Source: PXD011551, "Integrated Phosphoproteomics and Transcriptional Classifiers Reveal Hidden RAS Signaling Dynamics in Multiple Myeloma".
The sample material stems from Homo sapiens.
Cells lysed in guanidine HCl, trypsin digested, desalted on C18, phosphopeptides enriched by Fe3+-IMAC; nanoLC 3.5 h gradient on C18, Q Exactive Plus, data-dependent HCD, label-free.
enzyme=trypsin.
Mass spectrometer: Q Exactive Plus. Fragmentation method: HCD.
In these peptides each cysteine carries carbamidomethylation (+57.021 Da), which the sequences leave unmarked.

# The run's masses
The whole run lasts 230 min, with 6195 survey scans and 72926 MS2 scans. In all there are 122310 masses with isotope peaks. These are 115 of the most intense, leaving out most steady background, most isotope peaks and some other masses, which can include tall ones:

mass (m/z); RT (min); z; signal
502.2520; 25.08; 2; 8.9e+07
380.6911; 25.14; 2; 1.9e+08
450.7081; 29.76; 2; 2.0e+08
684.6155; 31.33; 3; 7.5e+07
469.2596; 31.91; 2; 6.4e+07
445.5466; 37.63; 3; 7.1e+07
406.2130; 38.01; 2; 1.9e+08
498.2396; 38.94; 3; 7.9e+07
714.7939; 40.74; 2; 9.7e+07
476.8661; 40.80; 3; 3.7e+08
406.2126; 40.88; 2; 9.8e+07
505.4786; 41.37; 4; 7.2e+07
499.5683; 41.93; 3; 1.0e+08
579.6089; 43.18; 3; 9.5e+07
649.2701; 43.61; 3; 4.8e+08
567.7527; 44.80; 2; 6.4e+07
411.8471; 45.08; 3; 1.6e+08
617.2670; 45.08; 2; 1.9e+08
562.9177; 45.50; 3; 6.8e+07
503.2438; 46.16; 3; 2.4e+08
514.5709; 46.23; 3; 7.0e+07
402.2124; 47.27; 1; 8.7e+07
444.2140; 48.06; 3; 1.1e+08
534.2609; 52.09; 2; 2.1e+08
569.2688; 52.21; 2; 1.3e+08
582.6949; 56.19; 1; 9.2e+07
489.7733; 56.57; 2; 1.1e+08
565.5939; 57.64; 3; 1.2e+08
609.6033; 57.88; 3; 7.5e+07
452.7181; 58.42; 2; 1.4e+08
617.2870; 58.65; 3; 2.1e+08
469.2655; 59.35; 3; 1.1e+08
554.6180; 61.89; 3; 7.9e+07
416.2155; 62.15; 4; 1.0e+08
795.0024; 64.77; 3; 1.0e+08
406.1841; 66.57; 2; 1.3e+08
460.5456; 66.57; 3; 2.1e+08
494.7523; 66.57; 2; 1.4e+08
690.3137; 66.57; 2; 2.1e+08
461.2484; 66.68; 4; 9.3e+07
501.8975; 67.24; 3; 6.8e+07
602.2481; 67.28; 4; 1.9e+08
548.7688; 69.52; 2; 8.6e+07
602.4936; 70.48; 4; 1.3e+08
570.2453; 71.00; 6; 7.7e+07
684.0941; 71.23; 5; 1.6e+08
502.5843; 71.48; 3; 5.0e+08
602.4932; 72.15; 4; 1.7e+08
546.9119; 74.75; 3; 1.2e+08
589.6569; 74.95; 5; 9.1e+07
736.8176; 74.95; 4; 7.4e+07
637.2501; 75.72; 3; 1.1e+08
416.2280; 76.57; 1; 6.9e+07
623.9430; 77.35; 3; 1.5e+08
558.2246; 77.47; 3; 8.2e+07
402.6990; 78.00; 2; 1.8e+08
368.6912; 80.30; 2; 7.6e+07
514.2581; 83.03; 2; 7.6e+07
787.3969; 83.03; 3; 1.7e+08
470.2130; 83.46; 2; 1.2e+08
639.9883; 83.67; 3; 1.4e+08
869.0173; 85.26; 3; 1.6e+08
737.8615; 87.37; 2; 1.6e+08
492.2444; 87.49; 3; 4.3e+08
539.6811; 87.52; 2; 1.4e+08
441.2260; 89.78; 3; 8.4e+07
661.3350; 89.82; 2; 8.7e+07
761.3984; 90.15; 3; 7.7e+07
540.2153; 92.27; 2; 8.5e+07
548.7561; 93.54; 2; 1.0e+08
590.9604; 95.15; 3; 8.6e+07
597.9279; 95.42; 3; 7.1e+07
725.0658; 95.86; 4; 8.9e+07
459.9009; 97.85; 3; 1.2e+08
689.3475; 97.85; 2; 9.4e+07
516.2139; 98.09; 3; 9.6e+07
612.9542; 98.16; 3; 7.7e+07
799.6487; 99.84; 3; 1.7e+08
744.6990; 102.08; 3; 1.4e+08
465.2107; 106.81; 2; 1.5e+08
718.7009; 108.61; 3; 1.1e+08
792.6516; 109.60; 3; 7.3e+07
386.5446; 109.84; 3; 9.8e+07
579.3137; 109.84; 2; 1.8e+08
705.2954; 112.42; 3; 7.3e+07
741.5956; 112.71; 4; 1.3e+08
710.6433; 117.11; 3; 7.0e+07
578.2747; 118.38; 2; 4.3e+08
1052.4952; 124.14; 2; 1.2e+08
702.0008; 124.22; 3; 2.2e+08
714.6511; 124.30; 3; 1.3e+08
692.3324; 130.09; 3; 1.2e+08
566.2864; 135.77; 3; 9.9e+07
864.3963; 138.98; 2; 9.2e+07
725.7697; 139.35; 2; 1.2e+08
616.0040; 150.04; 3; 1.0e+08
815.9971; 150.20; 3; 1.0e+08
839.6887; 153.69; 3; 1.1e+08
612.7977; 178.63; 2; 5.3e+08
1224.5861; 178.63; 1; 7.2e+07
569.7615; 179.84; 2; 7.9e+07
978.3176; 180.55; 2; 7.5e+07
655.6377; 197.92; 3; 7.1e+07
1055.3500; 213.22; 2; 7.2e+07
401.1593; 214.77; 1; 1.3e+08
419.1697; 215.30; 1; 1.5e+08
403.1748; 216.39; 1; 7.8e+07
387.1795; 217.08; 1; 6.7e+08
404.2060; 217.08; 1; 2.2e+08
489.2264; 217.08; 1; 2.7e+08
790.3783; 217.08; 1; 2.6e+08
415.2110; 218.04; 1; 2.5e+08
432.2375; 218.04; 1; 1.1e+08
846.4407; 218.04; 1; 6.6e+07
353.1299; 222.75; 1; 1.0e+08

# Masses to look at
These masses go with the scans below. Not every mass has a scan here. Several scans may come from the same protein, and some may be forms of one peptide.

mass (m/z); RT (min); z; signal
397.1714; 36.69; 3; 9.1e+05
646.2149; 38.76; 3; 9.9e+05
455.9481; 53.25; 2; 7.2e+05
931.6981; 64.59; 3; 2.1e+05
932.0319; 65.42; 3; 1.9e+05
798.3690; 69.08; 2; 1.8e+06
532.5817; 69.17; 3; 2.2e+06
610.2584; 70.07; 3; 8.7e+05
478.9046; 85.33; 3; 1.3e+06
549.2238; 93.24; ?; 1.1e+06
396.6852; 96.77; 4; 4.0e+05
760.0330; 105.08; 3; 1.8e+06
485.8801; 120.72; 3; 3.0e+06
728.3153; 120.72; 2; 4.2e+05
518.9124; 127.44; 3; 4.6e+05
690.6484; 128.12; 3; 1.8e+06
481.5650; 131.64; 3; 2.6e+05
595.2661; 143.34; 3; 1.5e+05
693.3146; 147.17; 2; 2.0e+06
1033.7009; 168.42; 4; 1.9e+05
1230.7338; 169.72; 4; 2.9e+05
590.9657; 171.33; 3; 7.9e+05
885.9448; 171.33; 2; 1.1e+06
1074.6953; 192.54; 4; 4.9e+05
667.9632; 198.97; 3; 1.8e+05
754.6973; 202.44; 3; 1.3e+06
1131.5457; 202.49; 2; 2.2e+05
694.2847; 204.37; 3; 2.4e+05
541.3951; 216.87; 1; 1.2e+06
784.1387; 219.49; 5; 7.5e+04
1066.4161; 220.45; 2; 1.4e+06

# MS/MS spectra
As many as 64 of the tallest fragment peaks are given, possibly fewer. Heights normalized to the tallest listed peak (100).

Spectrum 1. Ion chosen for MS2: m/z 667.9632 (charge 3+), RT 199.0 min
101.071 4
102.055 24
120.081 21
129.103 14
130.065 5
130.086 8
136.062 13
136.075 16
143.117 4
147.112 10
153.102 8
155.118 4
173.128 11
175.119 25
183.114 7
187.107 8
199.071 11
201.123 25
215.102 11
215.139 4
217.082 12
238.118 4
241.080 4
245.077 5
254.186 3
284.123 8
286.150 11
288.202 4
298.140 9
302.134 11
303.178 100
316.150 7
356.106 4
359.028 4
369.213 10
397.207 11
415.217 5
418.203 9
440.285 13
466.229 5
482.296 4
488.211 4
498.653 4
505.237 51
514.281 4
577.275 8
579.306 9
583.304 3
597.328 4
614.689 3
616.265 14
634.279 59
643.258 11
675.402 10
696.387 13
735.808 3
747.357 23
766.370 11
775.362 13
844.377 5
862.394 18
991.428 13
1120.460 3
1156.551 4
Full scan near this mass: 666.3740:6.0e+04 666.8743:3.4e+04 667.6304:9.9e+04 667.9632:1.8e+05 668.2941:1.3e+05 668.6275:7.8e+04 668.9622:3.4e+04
Peptide matches:
#1 VDSLVS[+79.9663]LSEEDLESDQR at M+1 - leaning
#2 VDSLVSLS[+79.9663]EEDLESDQR at M+1 - doubtful
The doubt is over which residue is modified.
Explained peaks under the best match: imm Q 101.071 | imm E 102.055 | internal SL-CO 173.128 | y_1 175.119 | internal SL-H2O 183.114 | a_2 187.107 | internal SE-H2O 199.071 | internal SL 201.123 | b_2 215.102 | internal SE 217.082 | internal ED 245.077 | b_3-H2O 284.123 | y_2-NH3 286.150 | internal DSL-H2O 298.140 | b_3 302.134 | y_2 303.178 | internal DSL 316.150 | b_4-H2O 397.207 | b_4 415.217 | y_3 418.203 | y_4-NH3 488.211 | y_4 505.237 | b_5 514.281 | b_6-H3PO4 583.304 | y_5-H2O 616.265 | y_5 634.279 | b_7-H3PO4 696.387 | y_6 747.357 | y_7-H2O 844.377 | y_7 862.394 | y_8 991.428 | y_9 1120.460 | b_11-H3PO4 1156.551

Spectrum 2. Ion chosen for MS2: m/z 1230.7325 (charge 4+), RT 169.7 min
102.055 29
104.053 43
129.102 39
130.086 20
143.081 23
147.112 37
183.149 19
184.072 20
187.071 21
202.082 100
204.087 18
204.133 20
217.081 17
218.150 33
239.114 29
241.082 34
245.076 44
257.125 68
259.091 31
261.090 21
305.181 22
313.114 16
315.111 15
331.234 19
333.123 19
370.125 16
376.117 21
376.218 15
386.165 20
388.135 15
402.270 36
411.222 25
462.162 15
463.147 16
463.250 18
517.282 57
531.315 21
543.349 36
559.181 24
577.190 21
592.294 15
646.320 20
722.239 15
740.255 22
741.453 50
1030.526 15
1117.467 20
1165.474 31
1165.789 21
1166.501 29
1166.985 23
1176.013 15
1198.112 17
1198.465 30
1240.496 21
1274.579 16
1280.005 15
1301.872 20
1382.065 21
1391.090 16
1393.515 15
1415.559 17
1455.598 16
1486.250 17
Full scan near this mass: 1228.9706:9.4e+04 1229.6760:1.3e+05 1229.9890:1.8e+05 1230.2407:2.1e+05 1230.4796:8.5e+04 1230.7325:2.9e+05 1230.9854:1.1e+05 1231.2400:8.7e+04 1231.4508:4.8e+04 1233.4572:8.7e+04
Peptide matches: no confident match

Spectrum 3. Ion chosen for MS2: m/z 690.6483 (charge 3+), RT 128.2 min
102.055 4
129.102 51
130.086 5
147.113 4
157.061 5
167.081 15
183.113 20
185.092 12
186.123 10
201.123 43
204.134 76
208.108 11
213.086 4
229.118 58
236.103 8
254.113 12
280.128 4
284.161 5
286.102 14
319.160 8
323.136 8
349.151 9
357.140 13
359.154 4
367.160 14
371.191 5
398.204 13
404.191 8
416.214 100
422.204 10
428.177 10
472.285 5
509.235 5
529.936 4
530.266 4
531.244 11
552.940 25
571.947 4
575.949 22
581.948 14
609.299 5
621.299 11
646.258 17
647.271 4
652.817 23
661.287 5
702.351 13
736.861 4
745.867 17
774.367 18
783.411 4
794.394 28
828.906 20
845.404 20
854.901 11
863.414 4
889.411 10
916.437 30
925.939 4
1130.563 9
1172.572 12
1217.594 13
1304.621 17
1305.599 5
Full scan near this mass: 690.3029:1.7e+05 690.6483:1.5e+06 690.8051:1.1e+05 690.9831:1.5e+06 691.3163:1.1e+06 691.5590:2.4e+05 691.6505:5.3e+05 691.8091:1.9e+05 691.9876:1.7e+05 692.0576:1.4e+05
Peptide matches:
#1 LDSS[+79.9663]PSVSSTLAAKDDPDGK - fairly confident
Explained peaks: y_1-H2O 129.102 | y_1-NH3 130.086 | y_1 147.113 | internal PS-H2O 167.081 | internal PS 185.092 | y_2-H2O 186.123 | a_2 201.123 | y_2 204.134 | internal DP 213.086 | b_2 229.118 | internal PSV 284.161 | y_3 319.160 | internal KDD 359.154 | internal PSVS 371.191 | y_4-H2O 398.204 | y_4 416.214 | y_5 531.244 | y_12++ 609.299 | y_6 646.258 | y_13++ 652.817 | y_14++ 702.351 | y_15-H2O++ 736.861 | y_15++ 745.867 | y_7 774.367 | y_16++ 794.394 | y_17-H3PO4++ 828.906 | y_8 845.404 | y_9 916.437 | y_11 1130.563 | y_12 1217.594 | y_13 1304.621

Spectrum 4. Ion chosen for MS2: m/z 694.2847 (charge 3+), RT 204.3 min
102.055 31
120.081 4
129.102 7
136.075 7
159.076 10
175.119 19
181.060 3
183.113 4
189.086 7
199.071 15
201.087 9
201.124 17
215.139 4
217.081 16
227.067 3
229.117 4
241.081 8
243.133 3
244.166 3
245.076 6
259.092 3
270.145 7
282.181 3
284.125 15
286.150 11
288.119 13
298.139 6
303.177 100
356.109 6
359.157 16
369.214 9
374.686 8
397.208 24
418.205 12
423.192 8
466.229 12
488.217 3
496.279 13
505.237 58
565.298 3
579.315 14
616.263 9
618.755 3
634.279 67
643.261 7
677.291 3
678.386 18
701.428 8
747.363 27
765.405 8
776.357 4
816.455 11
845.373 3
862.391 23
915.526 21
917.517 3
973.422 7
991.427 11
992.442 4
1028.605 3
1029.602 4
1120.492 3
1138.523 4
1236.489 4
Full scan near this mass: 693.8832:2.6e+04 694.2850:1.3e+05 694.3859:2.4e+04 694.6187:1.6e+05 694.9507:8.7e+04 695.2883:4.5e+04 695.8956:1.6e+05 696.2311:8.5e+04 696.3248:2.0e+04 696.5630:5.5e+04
Peptide matches:
#1 VDS[+79.9663]LVS[+79.9663]LSEEDLESDQR - leaning
#2 VDS[+79.9663]LVSLS[+79.9663]EEDLESDQR - doubtful
The doubt is over which residue is modified.
Explained peaks under the best match: imm E 102.055 | y_1 175.119 | internal LS-H2O 183.113 | internal SE-CO 189.086 | internal SE-H2O 199.071 | internal LS 201.124 | internal LE-CO 215.139 | internal SE 217.081 | internal ED-H2O 227.067 | internal DL 229.117 | internal EE-H2O 241.081 | internal LE 243.133 | internal ED 245.076 | internal EE 259.092 | b_3-H3PO4 284.125 | y_2-NH3 286.150 | y_2 303.177 | b_4-H3PO4 397.208 | y_3 418.205 | b_5-H3PO4 496.279 | y_4 505.237 | y_5-H2O 616.263 | y_5 634.279 | y_6 747.363 | b_7-H3PO4 776.357 | y_7 862.391 | y_8-H2O 973.422 | y_8 991.427 | b_9-H3PO4 992.442

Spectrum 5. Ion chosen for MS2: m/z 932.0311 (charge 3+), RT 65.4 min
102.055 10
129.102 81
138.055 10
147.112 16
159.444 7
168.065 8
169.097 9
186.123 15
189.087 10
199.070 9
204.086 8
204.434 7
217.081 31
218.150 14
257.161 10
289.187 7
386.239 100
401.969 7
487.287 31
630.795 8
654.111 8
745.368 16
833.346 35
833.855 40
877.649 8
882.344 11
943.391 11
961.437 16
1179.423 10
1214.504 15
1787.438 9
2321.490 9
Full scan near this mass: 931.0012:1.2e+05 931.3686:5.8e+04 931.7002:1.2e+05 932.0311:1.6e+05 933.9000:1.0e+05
Peptide matches:
#1 AGKPEEDSESSSEES[+79.9663]SDSEEETPAAK at M+2 - doubtful
#2 AGKPEEDSES[+79.9663]SSEESSDSEEETPAAK at M+2 - doubtful
#3 AGKPEEDSESS[+79.9663]SEESSDSEEETPAAK at M+2 - doubtful
#4 AGKPEEDSESSSEESS[+79.9663]DSEEETPAAK at M+2 - doubtful
The doubt is over which residue is modified.
Explained peaks under the best match: imm E 102.055 | y_1-H2O 129.102 | y_1 147.112 | b_4-NH3++ 169.097 | y_2 218.150 | b_3 257.161 | y_3 289.187 | y_4 386.239 | y_5 487.287 | y_7 745.368 | b_9 943.391 | y_9 961.437

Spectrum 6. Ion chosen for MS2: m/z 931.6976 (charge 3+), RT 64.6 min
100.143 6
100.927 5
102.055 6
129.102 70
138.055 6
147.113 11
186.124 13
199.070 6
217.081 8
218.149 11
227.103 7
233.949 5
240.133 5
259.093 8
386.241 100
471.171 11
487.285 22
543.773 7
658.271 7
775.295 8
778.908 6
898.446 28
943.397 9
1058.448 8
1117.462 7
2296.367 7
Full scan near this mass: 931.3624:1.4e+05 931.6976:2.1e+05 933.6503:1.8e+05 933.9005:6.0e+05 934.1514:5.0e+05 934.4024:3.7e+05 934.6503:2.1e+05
Peptide matches:
#1 AGKPEEDSESSSEESSDS[+79.9663]EEETPAAK at M+1 - doubtful
#2 AGKPEEDSESSS[+79.9663]EESSDSEEETPAAK at M+1 - doubtful
#3 AGKPEEDSESSSEESS[+79.9663]DSEEETPAAK at M+1 - doubtful
#4 AGKPEEDSESSSEES[+79.9663]SDSEEETPAAK at M+1 - doubtful
The doubt is over which residue is modified.
Explained peaks under the best match: imm E 102.055 | y_1-H2O 129.102 | y_1 147.113 | internal GK 186.124 | internal SE-H2O 199.070 | internal SE 217.081 | y_2 218.149 | internal PE 227.103 | b_3-NH3 240.133 | internal EE 259.093 | y_4 386.241 | internal PEED 471.171 | y_5 487.285 | b_13-H2O++ 658.271 | b_9 943.397 | y_10-H3PO4 1058.448 | b_11 1117.462

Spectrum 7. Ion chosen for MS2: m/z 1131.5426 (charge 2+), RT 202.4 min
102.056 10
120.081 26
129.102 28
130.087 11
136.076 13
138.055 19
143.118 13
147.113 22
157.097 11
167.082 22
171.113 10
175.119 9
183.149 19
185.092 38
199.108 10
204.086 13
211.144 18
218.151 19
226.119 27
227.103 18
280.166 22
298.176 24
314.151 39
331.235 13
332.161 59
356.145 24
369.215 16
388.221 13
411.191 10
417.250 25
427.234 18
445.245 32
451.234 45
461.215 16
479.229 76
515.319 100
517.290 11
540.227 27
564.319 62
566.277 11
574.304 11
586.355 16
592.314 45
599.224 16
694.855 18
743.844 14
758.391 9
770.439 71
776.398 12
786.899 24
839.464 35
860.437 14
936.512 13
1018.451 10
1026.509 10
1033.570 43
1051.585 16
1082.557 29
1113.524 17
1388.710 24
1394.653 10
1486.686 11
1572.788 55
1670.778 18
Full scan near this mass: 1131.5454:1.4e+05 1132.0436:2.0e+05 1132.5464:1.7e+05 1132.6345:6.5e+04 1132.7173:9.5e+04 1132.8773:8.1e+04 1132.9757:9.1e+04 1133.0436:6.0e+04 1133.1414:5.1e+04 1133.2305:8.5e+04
Peptide matches:
#1 IPSFFPSPEEPPS[+79.9663]PSAPSIAK - confident
Explained peaks: imm E 102.056 | imm F 120.081 | y_1-H2O 129.102 | y_1-NH3 130.087 | y_1 147.113 | internal PS-CO 157.097 | internal PS-H2O 167.082 | a_2 183.149 | internal PS 185.092 | internal PE-CO 199.108 | b_2 211.144 | y_2 218.151 | internal PE 227.103 | b_3-H2O 280.166 | b_3 298.176 | internal PSF-H2O 314.151 | y_3 331.235 | internal PSF 332.161 | internal PEE 356.145 | internal APSI 369.215 | internal PSPE 411.191 | a_4 417.250 | b_4-H2O 427.234 | b_4 445.245 | internal PSFF 479.229 | y_5 515.319 | y_11-H3PO4++ 517.290 | a_5 564.319 | y_11++ 566.277 | b_5-H2O 574.304 | y_6 586.355 | b_5 592.314 | y_14-H3PO4++ 694.855 | y_14++ 743.844 | b_7-H2O 758.391 | y_8 770.439 | b_7 776.398 | y_16-H3PO4++ 786.899 | y_9-H3PO4 839.464 | y_17-H3PO4++ 860.437 | y_10-H3PO4 936.512 | y_11-H3PO4 1033.570 | prec-H3PO4++ 1082.557 | b_10-H2O 1113.524 | y_14-H3PO4 1388.710 | b_13-H3PO4 1394.653 | y_14 1486.686 | y_16-H3PO4 1572.788 | y_16 1670.778

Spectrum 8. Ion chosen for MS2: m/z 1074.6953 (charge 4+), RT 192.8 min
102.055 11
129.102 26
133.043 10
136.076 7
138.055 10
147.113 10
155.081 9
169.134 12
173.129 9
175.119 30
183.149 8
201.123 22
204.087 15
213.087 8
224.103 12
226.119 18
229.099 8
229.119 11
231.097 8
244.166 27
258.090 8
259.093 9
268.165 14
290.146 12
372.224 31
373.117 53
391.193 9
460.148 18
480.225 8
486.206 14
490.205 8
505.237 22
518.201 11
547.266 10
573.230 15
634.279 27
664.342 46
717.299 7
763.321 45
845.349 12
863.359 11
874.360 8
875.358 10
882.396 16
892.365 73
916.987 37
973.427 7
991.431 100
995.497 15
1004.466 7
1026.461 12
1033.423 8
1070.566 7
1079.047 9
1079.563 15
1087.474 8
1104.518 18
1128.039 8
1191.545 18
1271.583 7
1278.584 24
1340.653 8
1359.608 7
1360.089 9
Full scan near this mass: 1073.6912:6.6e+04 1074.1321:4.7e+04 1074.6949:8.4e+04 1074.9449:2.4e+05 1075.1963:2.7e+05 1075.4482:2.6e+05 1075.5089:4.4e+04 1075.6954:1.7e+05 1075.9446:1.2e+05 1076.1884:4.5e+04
Peptide matches:
#1 LSSSEETESTQCCPGS[+79.9663]PVAQTESPCDLSSIVEEENTDR - tentative
#2 LSSSEETESTQCCPGSPVAQTES[+79.9663]PCDLSSIVEEENTDR - doubtful
#3 LSSSEETES[+79.9663]TQCCPGSPVAQTESPCDLSSIVEEENTDR - doubtful
#4 LSSSEETEST[+79.9663]QCCPGSPVAQTESPCDLSSIVEEENTDR - doubtful
The doubt is over which residue is modified.
Explained peaks under the best match: imm E 102.055 | imm C(cam) 133.043 | internal PG 155.081 | a_2 173.129 | y_1 175.119 | b_2 201.123 | internal ET-H2O 213.087 | internal DL 229.119 | internal ET 231.097 | internal CP 258.090 | internal EE 259.093 | internal PVA 268.165 | y_2 290.146 | internal PCD 373.117 | y_3 391.193 | internal SPCD 460.148 | y_4 505.237 | internal PGS[+79.9663]PV 518.201 | internal PCDLS 573.230 | y_5 634.279 | y_6 763.321 | b_8-H2O 845.349 | b_8 863.359 | y_7-H2O 874.360 | y_15++ 882.396 | y_7 892.365 | y_8-H2O 973.427 | y_8 991.431 | b_10-H2O 1033.423 | y_9 1104.518 | y_10 1191.545 | y_11 1278.584

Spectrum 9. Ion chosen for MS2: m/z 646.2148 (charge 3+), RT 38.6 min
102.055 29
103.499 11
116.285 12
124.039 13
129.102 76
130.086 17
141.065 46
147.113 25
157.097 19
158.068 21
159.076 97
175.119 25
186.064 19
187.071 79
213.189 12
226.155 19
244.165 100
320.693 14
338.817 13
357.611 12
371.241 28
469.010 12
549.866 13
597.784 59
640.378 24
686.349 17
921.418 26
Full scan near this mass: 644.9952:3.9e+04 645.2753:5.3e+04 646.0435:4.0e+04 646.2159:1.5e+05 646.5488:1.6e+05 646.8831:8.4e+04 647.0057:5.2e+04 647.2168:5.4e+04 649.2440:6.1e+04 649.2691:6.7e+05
Peptide matches: unknown

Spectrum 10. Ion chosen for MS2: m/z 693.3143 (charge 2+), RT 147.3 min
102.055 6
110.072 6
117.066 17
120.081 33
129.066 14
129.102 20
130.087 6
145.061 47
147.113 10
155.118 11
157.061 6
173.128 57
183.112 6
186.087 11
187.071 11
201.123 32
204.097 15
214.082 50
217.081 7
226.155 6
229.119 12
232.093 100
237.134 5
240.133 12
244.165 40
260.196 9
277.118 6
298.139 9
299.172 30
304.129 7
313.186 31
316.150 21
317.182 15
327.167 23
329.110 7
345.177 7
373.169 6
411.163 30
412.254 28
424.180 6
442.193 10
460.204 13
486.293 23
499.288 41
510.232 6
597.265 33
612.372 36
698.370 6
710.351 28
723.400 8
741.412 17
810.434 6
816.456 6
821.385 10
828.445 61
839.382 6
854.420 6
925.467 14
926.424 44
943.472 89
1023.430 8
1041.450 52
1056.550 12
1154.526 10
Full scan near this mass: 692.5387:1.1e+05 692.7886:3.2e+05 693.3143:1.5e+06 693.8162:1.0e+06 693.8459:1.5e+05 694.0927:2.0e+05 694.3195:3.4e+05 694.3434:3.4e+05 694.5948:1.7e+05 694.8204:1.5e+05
Peptide matches:
#1 SGSLDSELSVS[+79.9663]PK - confident
Explained peaks: imm E 102.055 | a_2 117.066 | y_1-H2O 129.102 | y_1-NH3 130.087 | b_2 145.061 | y_1 147.113 | internal SL-CO 173.128 | internal SL-H2O 183.112 | internal SL 201.123 | a_3 204.097 | b_3-H2O 214.082 | internal SE 217.081 | y_2-H2O 226.155 | internal LD 229.119 | b_3 232.093 | y_2 244.165 | internal SLD-H2O 298.139 | y_3-H3PO4 313.186 | internal SLD 316.150 | a_4 317.182 | b_4-H2O 327.167 | b_4 345.177 | internal GSLD 373.169 | y_3 411.163 | y_4-H3PO4 412.254 | b_5-H2O 442.193 | b_5 460.204 | y_5-H3PO4 499.288 | y_4 510.232 | y_5 597.265 | y_6-H3PO4 612.372 | y_6 710.351 | y_7-H3PO4 741.412 | y_7-H2O 821.385 | y_8-H3PO4 828.445 | y_8 926.424 | y_9-H3PO4 943.472 | y_9 1041.450 | y_10-H3PO4 1056.550 | y_10 1154.526

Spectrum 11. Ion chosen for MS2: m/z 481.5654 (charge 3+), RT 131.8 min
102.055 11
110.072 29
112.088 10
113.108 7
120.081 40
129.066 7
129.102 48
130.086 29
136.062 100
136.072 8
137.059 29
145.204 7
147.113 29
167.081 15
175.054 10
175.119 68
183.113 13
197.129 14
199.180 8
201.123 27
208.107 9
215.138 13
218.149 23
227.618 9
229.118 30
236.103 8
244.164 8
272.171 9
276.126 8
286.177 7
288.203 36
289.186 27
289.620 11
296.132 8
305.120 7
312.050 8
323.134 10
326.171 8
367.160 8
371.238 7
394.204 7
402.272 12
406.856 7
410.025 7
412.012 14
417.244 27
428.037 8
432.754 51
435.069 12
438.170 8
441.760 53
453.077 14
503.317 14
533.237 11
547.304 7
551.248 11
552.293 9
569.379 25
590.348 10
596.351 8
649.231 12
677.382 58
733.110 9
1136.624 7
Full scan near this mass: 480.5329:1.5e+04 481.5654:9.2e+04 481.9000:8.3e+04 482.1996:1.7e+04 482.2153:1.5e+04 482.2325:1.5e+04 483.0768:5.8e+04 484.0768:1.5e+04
Compared with scan 3, this peptide measures about 627.25 Da lighter. Shared peaks include that scan's b_2 and y_1. Shifted by that mass: that scan's y_8 to 218.149 (y_2 here), y_9 to 289.186 (y_3 here), y_11 to 503.317 (y_5 here), y_12 to 590.348 (y_6 here), y_13 to 677.382 (y_7 here).
Peptide matches:
#1 LDSS[+79.9663]PSVSSTLAAK - leaning
#2 LDS[+79.9663]SPSVSSTLAAK - doubtful
#3 LDSSPS[+79.9663]VSSTLAAK - doubtful
The doubt is over which residue is modified.
Explained peaks under the best match: y_1-H2O 129.102 | y_1-NH3 130.086 | y_1 147.113 | a_2 201.123 | y_2 218.149 | b_2 229.118 | internal TLA 286.177 | y_3 289.186 | y_4 402.272 | y_5 503.317 | y_6 590.348 | y_7 677.382

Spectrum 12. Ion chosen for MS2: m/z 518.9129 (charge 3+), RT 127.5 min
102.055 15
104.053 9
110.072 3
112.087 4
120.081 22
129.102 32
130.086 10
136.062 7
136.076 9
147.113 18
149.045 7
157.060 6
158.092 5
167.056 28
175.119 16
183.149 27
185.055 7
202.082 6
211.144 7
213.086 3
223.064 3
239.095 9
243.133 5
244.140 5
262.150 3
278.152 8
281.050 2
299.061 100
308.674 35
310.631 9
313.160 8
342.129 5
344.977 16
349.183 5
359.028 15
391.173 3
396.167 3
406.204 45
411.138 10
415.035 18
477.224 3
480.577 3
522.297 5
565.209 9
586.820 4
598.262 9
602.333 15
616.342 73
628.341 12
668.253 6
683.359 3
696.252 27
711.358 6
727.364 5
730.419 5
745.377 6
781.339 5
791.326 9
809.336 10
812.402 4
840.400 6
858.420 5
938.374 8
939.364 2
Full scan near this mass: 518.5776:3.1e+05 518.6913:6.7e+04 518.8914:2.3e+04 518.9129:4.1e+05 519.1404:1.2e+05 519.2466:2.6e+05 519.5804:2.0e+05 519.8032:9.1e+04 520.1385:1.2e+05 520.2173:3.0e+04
Peptide matches:
#1 SNT[+79.9663]EEALKGGPLMK - fairly confident
Explained peaks: imm E 102.055 | imm M 104.053 | y_1-H2O 129.102 | y_1-NH3 130.086 | y_1 147.113 | b_2-NH3 185.055 | b_2 202.082 | y_2 278.152 | y_10++ 522.297 | y_11++ 586.820 | y_6 602.333 | y_12-H3PO4++ 628.341 | y_7 730.419

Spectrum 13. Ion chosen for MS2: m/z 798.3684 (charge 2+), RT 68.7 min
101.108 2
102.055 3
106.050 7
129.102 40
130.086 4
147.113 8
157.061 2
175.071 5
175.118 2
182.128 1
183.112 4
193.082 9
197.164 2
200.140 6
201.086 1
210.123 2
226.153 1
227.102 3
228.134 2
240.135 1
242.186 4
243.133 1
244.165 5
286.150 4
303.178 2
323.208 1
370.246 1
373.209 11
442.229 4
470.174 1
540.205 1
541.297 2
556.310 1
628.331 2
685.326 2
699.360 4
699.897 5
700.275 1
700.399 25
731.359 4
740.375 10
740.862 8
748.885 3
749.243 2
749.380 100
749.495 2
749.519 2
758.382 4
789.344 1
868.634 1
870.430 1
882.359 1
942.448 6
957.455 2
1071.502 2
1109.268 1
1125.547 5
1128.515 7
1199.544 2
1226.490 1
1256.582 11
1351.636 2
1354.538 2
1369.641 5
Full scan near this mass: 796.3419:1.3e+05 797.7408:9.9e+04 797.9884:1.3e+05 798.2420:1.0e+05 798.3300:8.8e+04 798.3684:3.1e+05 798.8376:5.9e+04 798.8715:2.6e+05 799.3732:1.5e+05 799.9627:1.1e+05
Peptide matches:
#1 KLGAGEGGEASVS[+79.9663]PEK - confident
Explained peaks: a_1 101.108 | imm E 102.055 | y_1-H2O 129.102 | y_1-NH3 130.086 | y_1 147.113 | internal EA 201.086 | internal PE 227.102 | b_2 242.186 | b_4 370.246 | y_3 373.209 | y_4-H3PO4 442.229 | y_4 540.205 | y_5-H3PO4 541.297 | b_6 556.310 | y_6-H3PO4 628.331 | y_15-H3PO4++ 685.326 | y_7-H3PO4 699.360 | prec-H3PO4++ 749.380 | b_10 870.430 | y_10-H3PO4 942.448 | b_11 957.455 | y_11-H3PO4 1071.502 | b_13-H3PO4 1125.547 | y_12-H3PO4 1128.515 | y_13-H3PO4 1199.544 | y_12 1226.490 | y_14-H3PO4 1256.582 | b_15-H3PO4 1351.636 | y_14 1354.538 | y_15-H3PO4 1369.641

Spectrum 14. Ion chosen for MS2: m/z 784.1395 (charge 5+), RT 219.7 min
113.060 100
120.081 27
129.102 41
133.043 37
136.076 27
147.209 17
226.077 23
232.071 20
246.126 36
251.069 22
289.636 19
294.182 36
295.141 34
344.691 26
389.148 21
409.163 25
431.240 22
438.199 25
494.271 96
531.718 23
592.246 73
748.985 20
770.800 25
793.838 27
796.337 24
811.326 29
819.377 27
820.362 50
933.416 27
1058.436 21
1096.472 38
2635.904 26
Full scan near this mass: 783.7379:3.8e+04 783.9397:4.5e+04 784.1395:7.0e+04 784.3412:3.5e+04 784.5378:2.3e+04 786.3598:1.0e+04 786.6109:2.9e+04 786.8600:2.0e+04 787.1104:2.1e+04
Peptide matches: not identified

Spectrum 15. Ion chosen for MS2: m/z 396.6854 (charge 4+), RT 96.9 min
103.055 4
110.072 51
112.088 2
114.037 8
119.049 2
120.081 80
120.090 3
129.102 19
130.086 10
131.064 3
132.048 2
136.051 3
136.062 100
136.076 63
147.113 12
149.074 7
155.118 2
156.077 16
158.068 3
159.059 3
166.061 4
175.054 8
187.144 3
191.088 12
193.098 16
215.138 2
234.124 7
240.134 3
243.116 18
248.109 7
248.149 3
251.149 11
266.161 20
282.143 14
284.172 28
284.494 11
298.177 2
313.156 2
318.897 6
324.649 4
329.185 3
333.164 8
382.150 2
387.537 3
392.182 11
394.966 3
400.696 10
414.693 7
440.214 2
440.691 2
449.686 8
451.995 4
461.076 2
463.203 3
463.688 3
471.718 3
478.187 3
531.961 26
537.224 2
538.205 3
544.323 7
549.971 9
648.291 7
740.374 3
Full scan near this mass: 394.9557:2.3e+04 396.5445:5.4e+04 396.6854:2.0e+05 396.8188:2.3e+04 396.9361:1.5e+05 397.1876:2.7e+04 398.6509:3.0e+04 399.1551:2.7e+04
Peptide matches:
#1 KCHS[+79.9663]LGYNFIHK - confident
Explained peaks: imm H 110.072 | imm F 120.081 | y_1-H2O 129.102 | y_1-NH3 130.086 | imm Y 136.076 | y_1 147.113 | b_4-H3PO4++ 248.109 | internal IH 251.149 | y_2-H2O 266.161 | y_2 284.172 | b_6-H3PO4++ 333.164 | b_6++ 382.150 | prec-H2O++++ 392.182 | b_7-H3PO4++ 414.693 | b_7++ 463.688 | b_8-H3PO4++ 471.718 | y_4 544.323 | y_10++ 648.291

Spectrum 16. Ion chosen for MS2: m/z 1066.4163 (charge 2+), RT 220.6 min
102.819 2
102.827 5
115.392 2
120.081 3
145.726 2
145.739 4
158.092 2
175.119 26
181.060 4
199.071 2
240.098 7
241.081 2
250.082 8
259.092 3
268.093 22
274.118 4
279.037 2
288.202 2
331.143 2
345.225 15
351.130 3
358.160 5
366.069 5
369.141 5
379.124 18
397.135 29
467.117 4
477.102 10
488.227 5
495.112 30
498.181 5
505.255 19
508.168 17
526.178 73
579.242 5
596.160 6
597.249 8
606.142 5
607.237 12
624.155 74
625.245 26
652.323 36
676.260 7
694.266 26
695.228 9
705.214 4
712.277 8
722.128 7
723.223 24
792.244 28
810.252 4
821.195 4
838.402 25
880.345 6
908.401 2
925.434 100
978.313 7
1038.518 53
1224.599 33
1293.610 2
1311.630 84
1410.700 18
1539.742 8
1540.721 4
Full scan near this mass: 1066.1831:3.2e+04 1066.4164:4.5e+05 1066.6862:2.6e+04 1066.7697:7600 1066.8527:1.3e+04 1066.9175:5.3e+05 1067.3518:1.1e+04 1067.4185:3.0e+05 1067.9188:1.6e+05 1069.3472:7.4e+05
Peptide matches:
#1 [+42.0106]-SS[+79.9663]S[+79.9663]EEVSWISWFCGLR - tentative
#2 [+42.0106]-S[+79.9663]SS[+79.9663]EEVSWISWFCGLR - tentative
#3 [+42.0106]-S[+79.9663]S[+79.9663]SEEVSWISWFCGLR - doubtful
The doubt is over which residue is modified.
Explained peaks under the best match: imm F 120.081 | y_1-NH3 158.092 | y_1 175.119 | b_2-H3PO4 199.071 | internal EE-H2O 241.081 | internal EE 259.092 | internal SW 274.118 | b_2-H2O 279.037 | y_2 288.202 | internal CGL 331.143 | y_3 345.225 | internal EEV 358.160 | b_3-H3PO4 366.069 | y_4-NH3 488.227 | b_4-H3PO4 495.112 | y_4 505.255 | b_5-H3PO4 624.155 | y_5 652.323 | b_5 722.128 | b_6-H3PO4 723.223 | b_7-H3PO4 810.252 | b_6 821.195 | y_6 838.402 | y_7-NH3 908.401 | y_7 925.434 | y_8 1038.518 | y_9 1224.599 | y_10-H2O 1293.610 | y_10 1311.630 | y_11 1410.700 | y_12 1539.742

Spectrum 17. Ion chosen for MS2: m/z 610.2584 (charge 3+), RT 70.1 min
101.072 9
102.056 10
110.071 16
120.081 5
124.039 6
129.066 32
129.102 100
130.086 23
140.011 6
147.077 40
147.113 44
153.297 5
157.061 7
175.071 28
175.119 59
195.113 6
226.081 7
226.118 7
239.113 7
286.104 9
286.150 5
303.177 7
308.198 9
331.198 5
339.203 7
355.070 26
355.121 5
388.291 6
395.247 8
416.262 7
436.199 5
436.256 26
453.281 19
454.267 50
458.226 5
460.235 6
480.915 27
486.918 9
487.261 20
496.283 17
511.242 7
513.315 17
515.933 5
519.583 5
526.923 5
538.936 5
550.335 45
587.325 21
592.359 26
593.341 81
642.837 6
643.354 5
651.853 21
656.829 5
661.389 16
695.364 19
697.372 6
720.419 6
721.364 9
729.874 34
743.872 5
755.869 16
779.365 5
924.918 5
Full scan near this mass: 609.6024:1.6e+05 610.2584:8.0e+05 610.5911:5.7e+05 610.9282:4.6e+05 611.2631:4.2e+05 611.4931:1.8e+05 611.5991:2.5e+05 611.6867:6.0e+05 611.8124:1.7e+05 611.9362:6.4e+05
Peptide matches:
#1 SSS[+79.9663]SESLS[+79.9663]DKGSELKK - doubtful
#2 SSS[+79.9663]SES[+79.9663]LSDKGSELKK - doubtful
#3 SS[+79.9663]SSESLS[+79.9663]DKGSELKK - doubtful
#4 S[+79.9663]SSSESLS[+79.9663]DKGSELKK - doubtful
The doubt is over which residue is modified.
Explained peaks under the best match: imm E 102.056 | y_1-H2O 129.102 | y_1-NH3 130.086 | a_2 147.077 | y_1 147.113 | b_2-H2O 157.061 | b_2 175.071 | y_6++ 331.198 | y_3 388.291 | y_7++ 395.247 | y_11-H3PO4++ 587.325 | y_12-H3PO4++ 651.853 | y_6 661.389 | y_13-H3PO4++ 695.364

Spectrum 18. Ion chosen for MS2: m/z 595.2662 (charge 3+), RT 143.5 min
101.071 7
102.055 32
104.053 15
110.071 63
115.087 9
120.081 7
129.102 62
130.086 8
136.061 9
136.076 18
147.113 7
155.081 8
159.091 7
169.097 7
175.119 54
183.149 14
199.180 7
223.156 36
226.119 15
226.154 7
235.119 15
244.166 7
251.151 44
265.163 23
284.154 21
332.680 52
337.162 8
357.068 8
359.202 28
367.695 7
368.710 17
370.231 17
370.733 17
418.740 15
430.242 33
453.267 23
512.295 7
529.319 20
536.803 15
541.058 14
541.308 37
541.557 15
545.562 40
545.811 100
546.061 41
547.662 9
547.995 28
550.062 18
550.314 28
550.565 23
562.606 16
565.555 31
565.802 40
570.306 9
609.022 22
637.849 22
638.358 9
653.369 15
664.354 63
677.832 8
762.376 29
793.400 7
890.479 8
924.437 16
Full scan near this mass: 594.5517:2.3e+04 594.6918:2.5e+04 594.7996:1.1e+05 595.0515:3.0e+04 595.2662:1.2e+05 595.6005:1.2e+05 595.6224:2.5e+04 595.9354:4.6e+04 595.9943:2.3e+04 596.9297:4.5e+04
Peptide matches:
#1 HLLDDS[+79.9663]VMEPHAPSR - confident
Explained peaks: imm E 102.055 | imm M 104.053 | imm H 110.071 | y_1 175.119 | a_2 223.156 | b_2 251.151 | y_5++ 284.154 | y_6++ 332.680 | y_3 359.202 | y_4 430.242 | prec-H3PO4+++ 562.606 | y_6 664.354 | b_7-H3PO4 762.376 | y_7 793.400 | y_8 924.437

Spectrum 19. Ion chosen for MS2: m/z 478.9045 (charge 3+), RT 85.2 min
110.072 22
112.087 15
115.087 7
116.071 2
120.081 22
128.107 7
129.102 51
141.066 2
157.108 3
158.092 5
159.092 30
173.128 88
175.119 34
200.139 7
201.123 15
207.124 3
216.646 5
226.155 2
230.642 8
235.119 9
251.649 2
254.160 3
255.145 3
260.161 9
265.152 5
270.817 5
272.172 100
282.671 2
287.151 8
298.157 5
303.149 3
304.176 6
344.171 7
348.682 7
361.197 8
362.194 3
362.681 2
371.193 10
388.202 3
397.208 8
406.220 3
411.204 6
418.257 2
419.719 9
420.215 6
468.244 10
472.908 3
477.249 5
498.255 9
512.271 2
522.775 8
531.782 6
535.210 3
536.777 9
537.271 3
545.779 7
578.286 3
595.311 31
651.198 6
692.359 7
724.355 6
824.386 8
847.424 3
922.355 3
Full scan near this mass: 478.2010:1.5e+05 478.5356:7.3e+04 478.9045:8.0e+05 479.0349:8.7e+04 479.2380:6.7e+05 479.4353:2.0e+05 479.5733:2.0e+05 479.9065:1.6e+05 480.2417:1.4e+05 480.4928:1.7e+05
Peptide matches: unidentified

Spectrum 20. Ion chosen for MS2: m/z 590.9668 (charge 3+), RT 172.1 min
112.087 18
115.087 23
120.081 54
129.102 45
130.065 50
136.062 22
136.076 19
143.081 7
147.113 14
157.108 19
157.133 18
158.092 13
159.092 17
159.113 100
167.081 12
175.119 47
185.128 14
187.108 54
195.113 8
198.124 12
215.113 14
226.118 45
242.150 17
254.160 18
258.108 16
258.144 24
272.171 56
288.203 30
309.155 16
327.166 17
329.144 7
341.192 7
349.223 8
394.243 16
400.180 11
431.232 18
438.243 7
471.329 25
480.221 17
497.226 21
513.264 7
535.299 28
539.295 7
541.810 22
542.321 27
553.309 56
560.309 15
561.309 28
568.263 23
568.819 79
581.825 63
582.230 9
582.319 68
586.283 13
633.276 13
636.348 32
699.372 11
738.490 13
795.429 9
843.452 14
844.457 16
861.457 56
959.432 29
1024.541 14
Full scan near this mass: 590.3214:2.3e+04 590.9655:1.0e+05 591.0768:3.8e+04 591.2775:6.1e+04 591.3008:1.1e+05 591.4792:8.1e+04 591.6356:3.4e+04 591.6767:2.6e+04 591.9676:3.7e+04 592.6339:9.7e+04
Peptide matches:
#1 SVAAEGALLPQTPPS[+79.9663]PR - fairly confident
#2 SVAAEGALLPQT[+79.9663]PPSPR - doubtful
The doubt is over which residue is modified.
Explained peaks under the best match: imm R-NH3 112.087 | y_1-H2O 157.108 | y_1-NH3 158.092 | a_2 159.113 | y_1 175.119 | b_2 187.108 | internal VAA 242.150 | y_2-H2O 254.160 | internal AEG 258.108 | b_3 258.144 | y_2 272.171 | internal PQT-H2O 309.155 | internal PQT 327.166 | internal AAEG 329.144 | y_3-H3PO4 341.192 | y_8-H3PO4++ 431.232 | y_4-H3PO4 438.243 | y_8++ 480.221 | y_5-H3PO4 535.299 | b_7 586.283 | y_5 633.276 | y_6-H3PO4 636.348 | b_8 699.372 | y_8-H3PO4 861.457 | y_8 959.432

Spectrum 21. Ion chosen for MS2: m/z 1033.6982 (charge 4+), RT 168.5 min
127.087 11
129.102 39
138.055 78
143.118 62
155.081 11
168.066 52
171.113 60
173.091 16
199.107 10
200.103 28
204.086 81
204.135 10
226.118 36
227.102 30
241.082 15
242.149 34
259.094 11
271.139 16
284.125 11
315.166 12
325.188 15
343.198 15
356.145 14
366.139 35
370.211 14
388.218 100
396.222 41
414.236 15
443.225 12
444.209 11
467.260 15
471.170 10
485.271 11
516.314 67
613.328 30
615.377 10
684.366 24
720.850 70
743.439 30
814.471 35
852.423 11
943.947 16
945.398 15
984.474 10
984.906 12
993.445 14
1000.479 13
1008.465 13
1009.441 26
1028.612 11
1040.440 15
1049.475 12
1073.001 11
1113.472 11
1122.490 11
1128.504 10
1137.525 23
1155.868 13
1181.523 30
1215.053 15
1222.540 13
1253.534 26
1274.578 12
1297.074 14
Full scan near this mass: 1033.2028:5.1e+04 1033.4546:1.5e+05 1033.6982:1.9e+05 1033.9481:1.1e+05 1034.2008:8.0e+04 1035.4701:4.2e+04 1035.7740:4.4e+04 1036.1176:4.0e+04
Peptide matches:
#1 AVATAAQAQTGPEEDSGSSEEES[+79.9663]DSEEEAETLAQVKPSGK at M+2 - tentative
#2 AVATAAQAQTGPEEDSGSSEEESDS[+79.9663]EEEAETLAQVKPSGK at M+2 - tentative
The doubt is over which residue is modified.
Explained peaks under the best match: internal GP-CO 127.087 | y_1-H2O 129.102 | a_2 143.118 | internal GP 155.081 | b_2 171.113 | internal AT 173.091 | internal PE-CO 199.107 | internal AQ 200.103 | y_2 204.135 | internal PE 227.102 | internal EE-H2O 241.082 | b_3 242.149 | internal EE 259.094 | internal AAQ 271.139 | internal GPE 284.125 | internal ATAA 315.166 | b_4-H2O 325.188 | b_4 343.198 | internal PEE 356.145 | y_4-H2O 370.211 | y_4 388.218 | b_5-H2O 396.222 | b_5 414.236 | b_6-H2O 467.260 | internal PEED 471.170 | b_6 485.271 | y_5 516.314 | b_7 613.328 | y_6 615.377 | b_8 684.366 | y_7 743.439 | y_8 814.471 | y_18-H3PO4++ 943.947 | y_19-H3PO4++ 1008.465 | y_10 1028.612 | y_20-H3PO4++ 1073.001 | y_20-NH3++ 1113.472 | y_21-H3PO4++ 1137.525

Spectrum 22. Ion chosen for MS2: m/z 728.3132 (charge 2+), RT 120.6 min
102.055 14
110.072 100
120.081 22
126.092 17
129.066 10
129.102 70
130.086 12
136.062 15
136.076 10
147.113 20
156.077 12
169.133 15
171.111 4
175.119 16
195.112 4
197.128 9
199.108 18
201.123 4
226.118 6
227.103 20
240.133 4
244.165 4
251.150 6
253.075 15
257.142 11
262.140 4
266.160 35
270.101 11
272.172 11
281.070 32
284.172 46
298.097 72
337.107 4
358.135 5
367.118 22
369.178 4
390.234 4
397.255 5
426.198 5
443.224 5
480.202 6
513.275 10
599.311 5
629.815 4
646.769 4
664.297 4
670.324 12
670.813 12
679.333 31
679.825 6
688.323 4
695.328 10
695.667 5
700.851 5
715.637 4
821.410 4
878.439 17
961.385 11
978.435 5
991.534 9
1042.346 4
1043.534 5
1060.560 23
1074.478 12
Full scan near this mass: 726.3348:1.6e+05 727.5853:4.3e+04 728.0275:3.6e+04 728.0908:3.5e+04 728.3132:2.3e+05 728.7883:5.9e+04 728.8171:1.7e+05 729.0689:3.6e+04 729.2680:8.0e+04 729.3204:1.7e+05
Peptide matches:
#1 CHS[+79.9663]LGYNFIHK - confident
Explained peaks: imm H 110.072 | imm F 120.081 | y_1-H2O 129.102 | y_1-NH3 130.086 | imm Y 136.076 | y_1 147.113 | internal LG 171.111 | internal IH 251.150 | y_2-H2O 266.160 | a_2 270.101 | y_2 284.172 | b_2 298.097 | b_3-H3PO4 367.118 | y_3 397.255 | b_4-H3PO4 480.202 | y_10-H3PO4++ 599.311 | prec-H3PO4++ 679.333 | y_8 991.534 | b_8-NH3 1042.346 | y_9-H3PO4 1060.560 | b_9-H3PO4 1074.478

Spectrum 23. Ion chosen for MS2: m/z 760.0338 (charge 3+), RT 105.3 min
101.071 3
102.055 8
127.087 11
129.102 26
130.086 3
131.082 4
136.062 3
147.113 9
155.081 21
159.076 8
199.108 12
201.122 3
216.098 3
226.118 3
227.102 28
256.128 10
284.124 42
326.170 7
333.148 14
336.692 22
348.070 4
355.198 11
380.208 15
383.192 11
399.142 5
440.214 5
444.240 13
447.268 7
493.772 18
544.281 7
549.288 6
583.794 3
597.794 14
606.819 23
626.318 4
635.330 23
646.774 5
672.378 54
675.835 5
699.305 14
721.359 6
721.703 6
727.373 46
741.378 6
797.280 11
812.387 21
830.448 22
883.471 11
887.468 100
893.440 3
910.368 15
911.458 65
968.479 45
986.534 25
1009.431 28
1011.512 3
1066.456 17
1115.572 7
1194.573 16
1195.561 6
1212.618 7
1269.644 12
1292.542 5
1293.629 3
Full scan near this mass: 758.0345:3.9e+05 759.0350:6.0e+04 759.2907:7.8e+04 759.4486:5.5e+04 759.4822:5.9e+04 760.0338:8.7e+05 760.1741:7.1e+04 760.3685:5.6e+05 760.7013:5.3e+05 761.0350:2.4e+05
Peptide matches:
#1 SAAS[+79.9663]REDLVGPEVGASPQSGRK - fairly confident
#2 S[+79.9663]AASREDLVGPEVGASPQSGRK - doubtful
The doubt is over which residue is modified.
Explained peaks under the best match: imm Q 101.071 | imm E 102.055 | internal GP-CO 127.087 | y_1-H2O 129.102 | y_1-NH3 130.086 | a_2 131.082 | y_1 147.113 | internal GP 155.081 | b_2 159.076 | internal PE-CO 199.108 | internal QS 216.098 | internal PQ 226.118 | internal PE 227.102 | internal ASP 256.128 | internal GPE 284.124 | internal PEV 326.170 | y_6++ 336.692 | y_7++ 380.208 | internal VGPE 383.192 | b_7++ 399.142 | y_9++ 444.240 | y_4 447.268 | y_10++ 493.772 | y_11-H2O++ 549.288 | b_12-H3PO4++ 597.794 | y_12++ 606.819 | y_13-H2O++ 626.318 | y_13++ 635.330 | b_12++ 646.774 | y_6 672.378 | b_14-H3PO4++ 675.835 | b_7-H3PO4 699.305 | prec-H3PO4+++ 727.373 | b_7 797.280 | b_8-H3PO4 812.387 | y_8 830.448 | y_9 887.468 | b_8 910.368 | b_9-H3PO4 911.458 | b_10-H3PO4 968.479 | y_10 986.534 | b_9 1009.431 | y_20-H3PO4++ 1011.512 | b_10 1066.456 | y_11 1115.572 | b_12-H3PO4 1194.573 | y_12 1212.618 | y_13 1269.644 | b_12 1292.542 | b_13-H3PO4 1293.629

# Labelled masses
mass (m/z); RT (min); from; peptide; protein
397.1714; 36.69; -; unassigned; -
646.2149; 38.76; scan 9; unassigned; -
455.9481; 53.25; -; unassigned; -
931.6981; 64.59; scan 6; AGKPEEDSESSSEESSDS[+79.9663]EEETPAAK at M+1 (only a guess); TCOF1, if the peptide is right
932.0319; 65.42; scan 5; AGKPEEDSESSSEES[+79.9663]SDSEEETPAAK at M+2 (only a guess); TCOF1, if the peptide is right
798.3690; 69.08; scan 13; KLGAGEGGEASVS[+79.9663]PEK; TCOF1
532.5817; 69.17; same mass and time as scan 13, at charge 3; KLGAGEGGEASVS[+79.9663]PEK; TCOF1
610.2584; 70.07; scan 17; SSS[+79.9663]SESLS[+79.9663]DKGSELKK (only a guess); RALGPS2, if the peptide is right
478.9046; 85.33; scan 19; unassigned; -
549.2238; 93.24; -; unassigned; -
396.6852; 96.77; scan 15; KCHS[+79.9663]LGYNFIHK; RALGPS2
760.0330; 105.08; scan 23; SAAS[+79.9663]REDLVGPEVGASPQSGRK (site uncertain); RALGPS2
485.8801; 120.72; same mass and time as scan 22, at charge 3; CHS[+79.9663]LGYNFIHK; RALGPS2
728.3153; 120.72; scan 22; CHS[+79.9663]LGYNFIHK; RALGPS2
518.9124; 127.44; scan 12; SNT[+79.9663]EEALKGGPLMK; AKAP13
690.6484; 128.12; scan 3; LDSS[+79.9663]PSVSSTLAAKDDPDGK; TCOF1
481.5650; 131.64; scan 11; LDSS[+79.9663]PSVSSTLAAK (site uncertain); TCOF1
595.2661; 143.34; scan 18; HLLDDS[+79.9663]VMEPHAPSR; RALGPS2
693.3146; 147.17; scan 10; SGSLDSELSVS[+79.9663]PK; AKAP13
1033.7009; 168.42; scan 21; AVATAAQAQTGPEEDSGSSEEES[+79.9663]DSEEEAETLAQVKPSGK at M+2 (site uncertain); TCOF1
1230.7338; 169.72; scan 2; unassigned; -
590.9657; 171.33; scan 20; SVAAEGALLPQTPPS[+79.9663]PR (site uncertain); RALGPS2
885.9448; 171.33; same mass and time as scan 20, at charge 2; SVAAEGALLPQTPPS[+79.9663]PR (site uncertain); RALGPS2
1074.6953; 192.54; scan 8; LSSSEETESTQCCPGS[+79.9663]PVAQTESPCDLSSIVEEENTDR (only a guess); AKAP13, if the peptide is right
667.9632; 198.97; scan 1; VDSLVS[+79.9663]LSEEDLESDQR at M+1 (site uncertain); AKAP13
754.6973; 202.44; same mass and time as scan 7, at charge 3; IPSFFPSPEEPPS[+79.9663]PSAPSIAK; AKAP13
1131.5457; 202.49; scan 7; IPSFFPSPEEPPS[+79.9663]PSAPSIAK; AKAP13
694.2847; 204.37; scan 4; VDS[+79.9663]LVS[+79.9663]LSEEDLESDQR (site uncertain); AKAP13
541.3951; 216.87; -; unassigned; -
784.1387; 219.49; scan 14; unassigned; -
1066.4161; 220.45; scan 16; [+42.0106]-SS[+79.9663]S[+79.9663]EEVSWISWFCGLR (site uncertain); CSNK2B

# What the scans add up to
- Scans 1, 4, 7, 10 and 12: 4 peptides of A-kinase anchor protein 13 (AKAP13, Q12802). These scans cover residues 1640-1656, 2409-2422 and 2697-2730 of its 2813 residues. Scan 8 may belong here too.
- Scans 3, 11, 13 and 21: 4 peptides of Treacle protein (TCOF1, Q13428). These scans cover residues 853-892, 1225-1244 and 1366-1381 of its 1488 residues. Scans 5 and 6 may belong here too.
- Scans 15, 18, 20, 22 and 23: 5 peptides of Ras-specific guanine nucleotide-releasing factor RalGPS2 (RALGPS2, Q86X27). These scans cover residues 293-331, 340-351 and 369-383 of its 583 residues. Scan 17 may belong here too.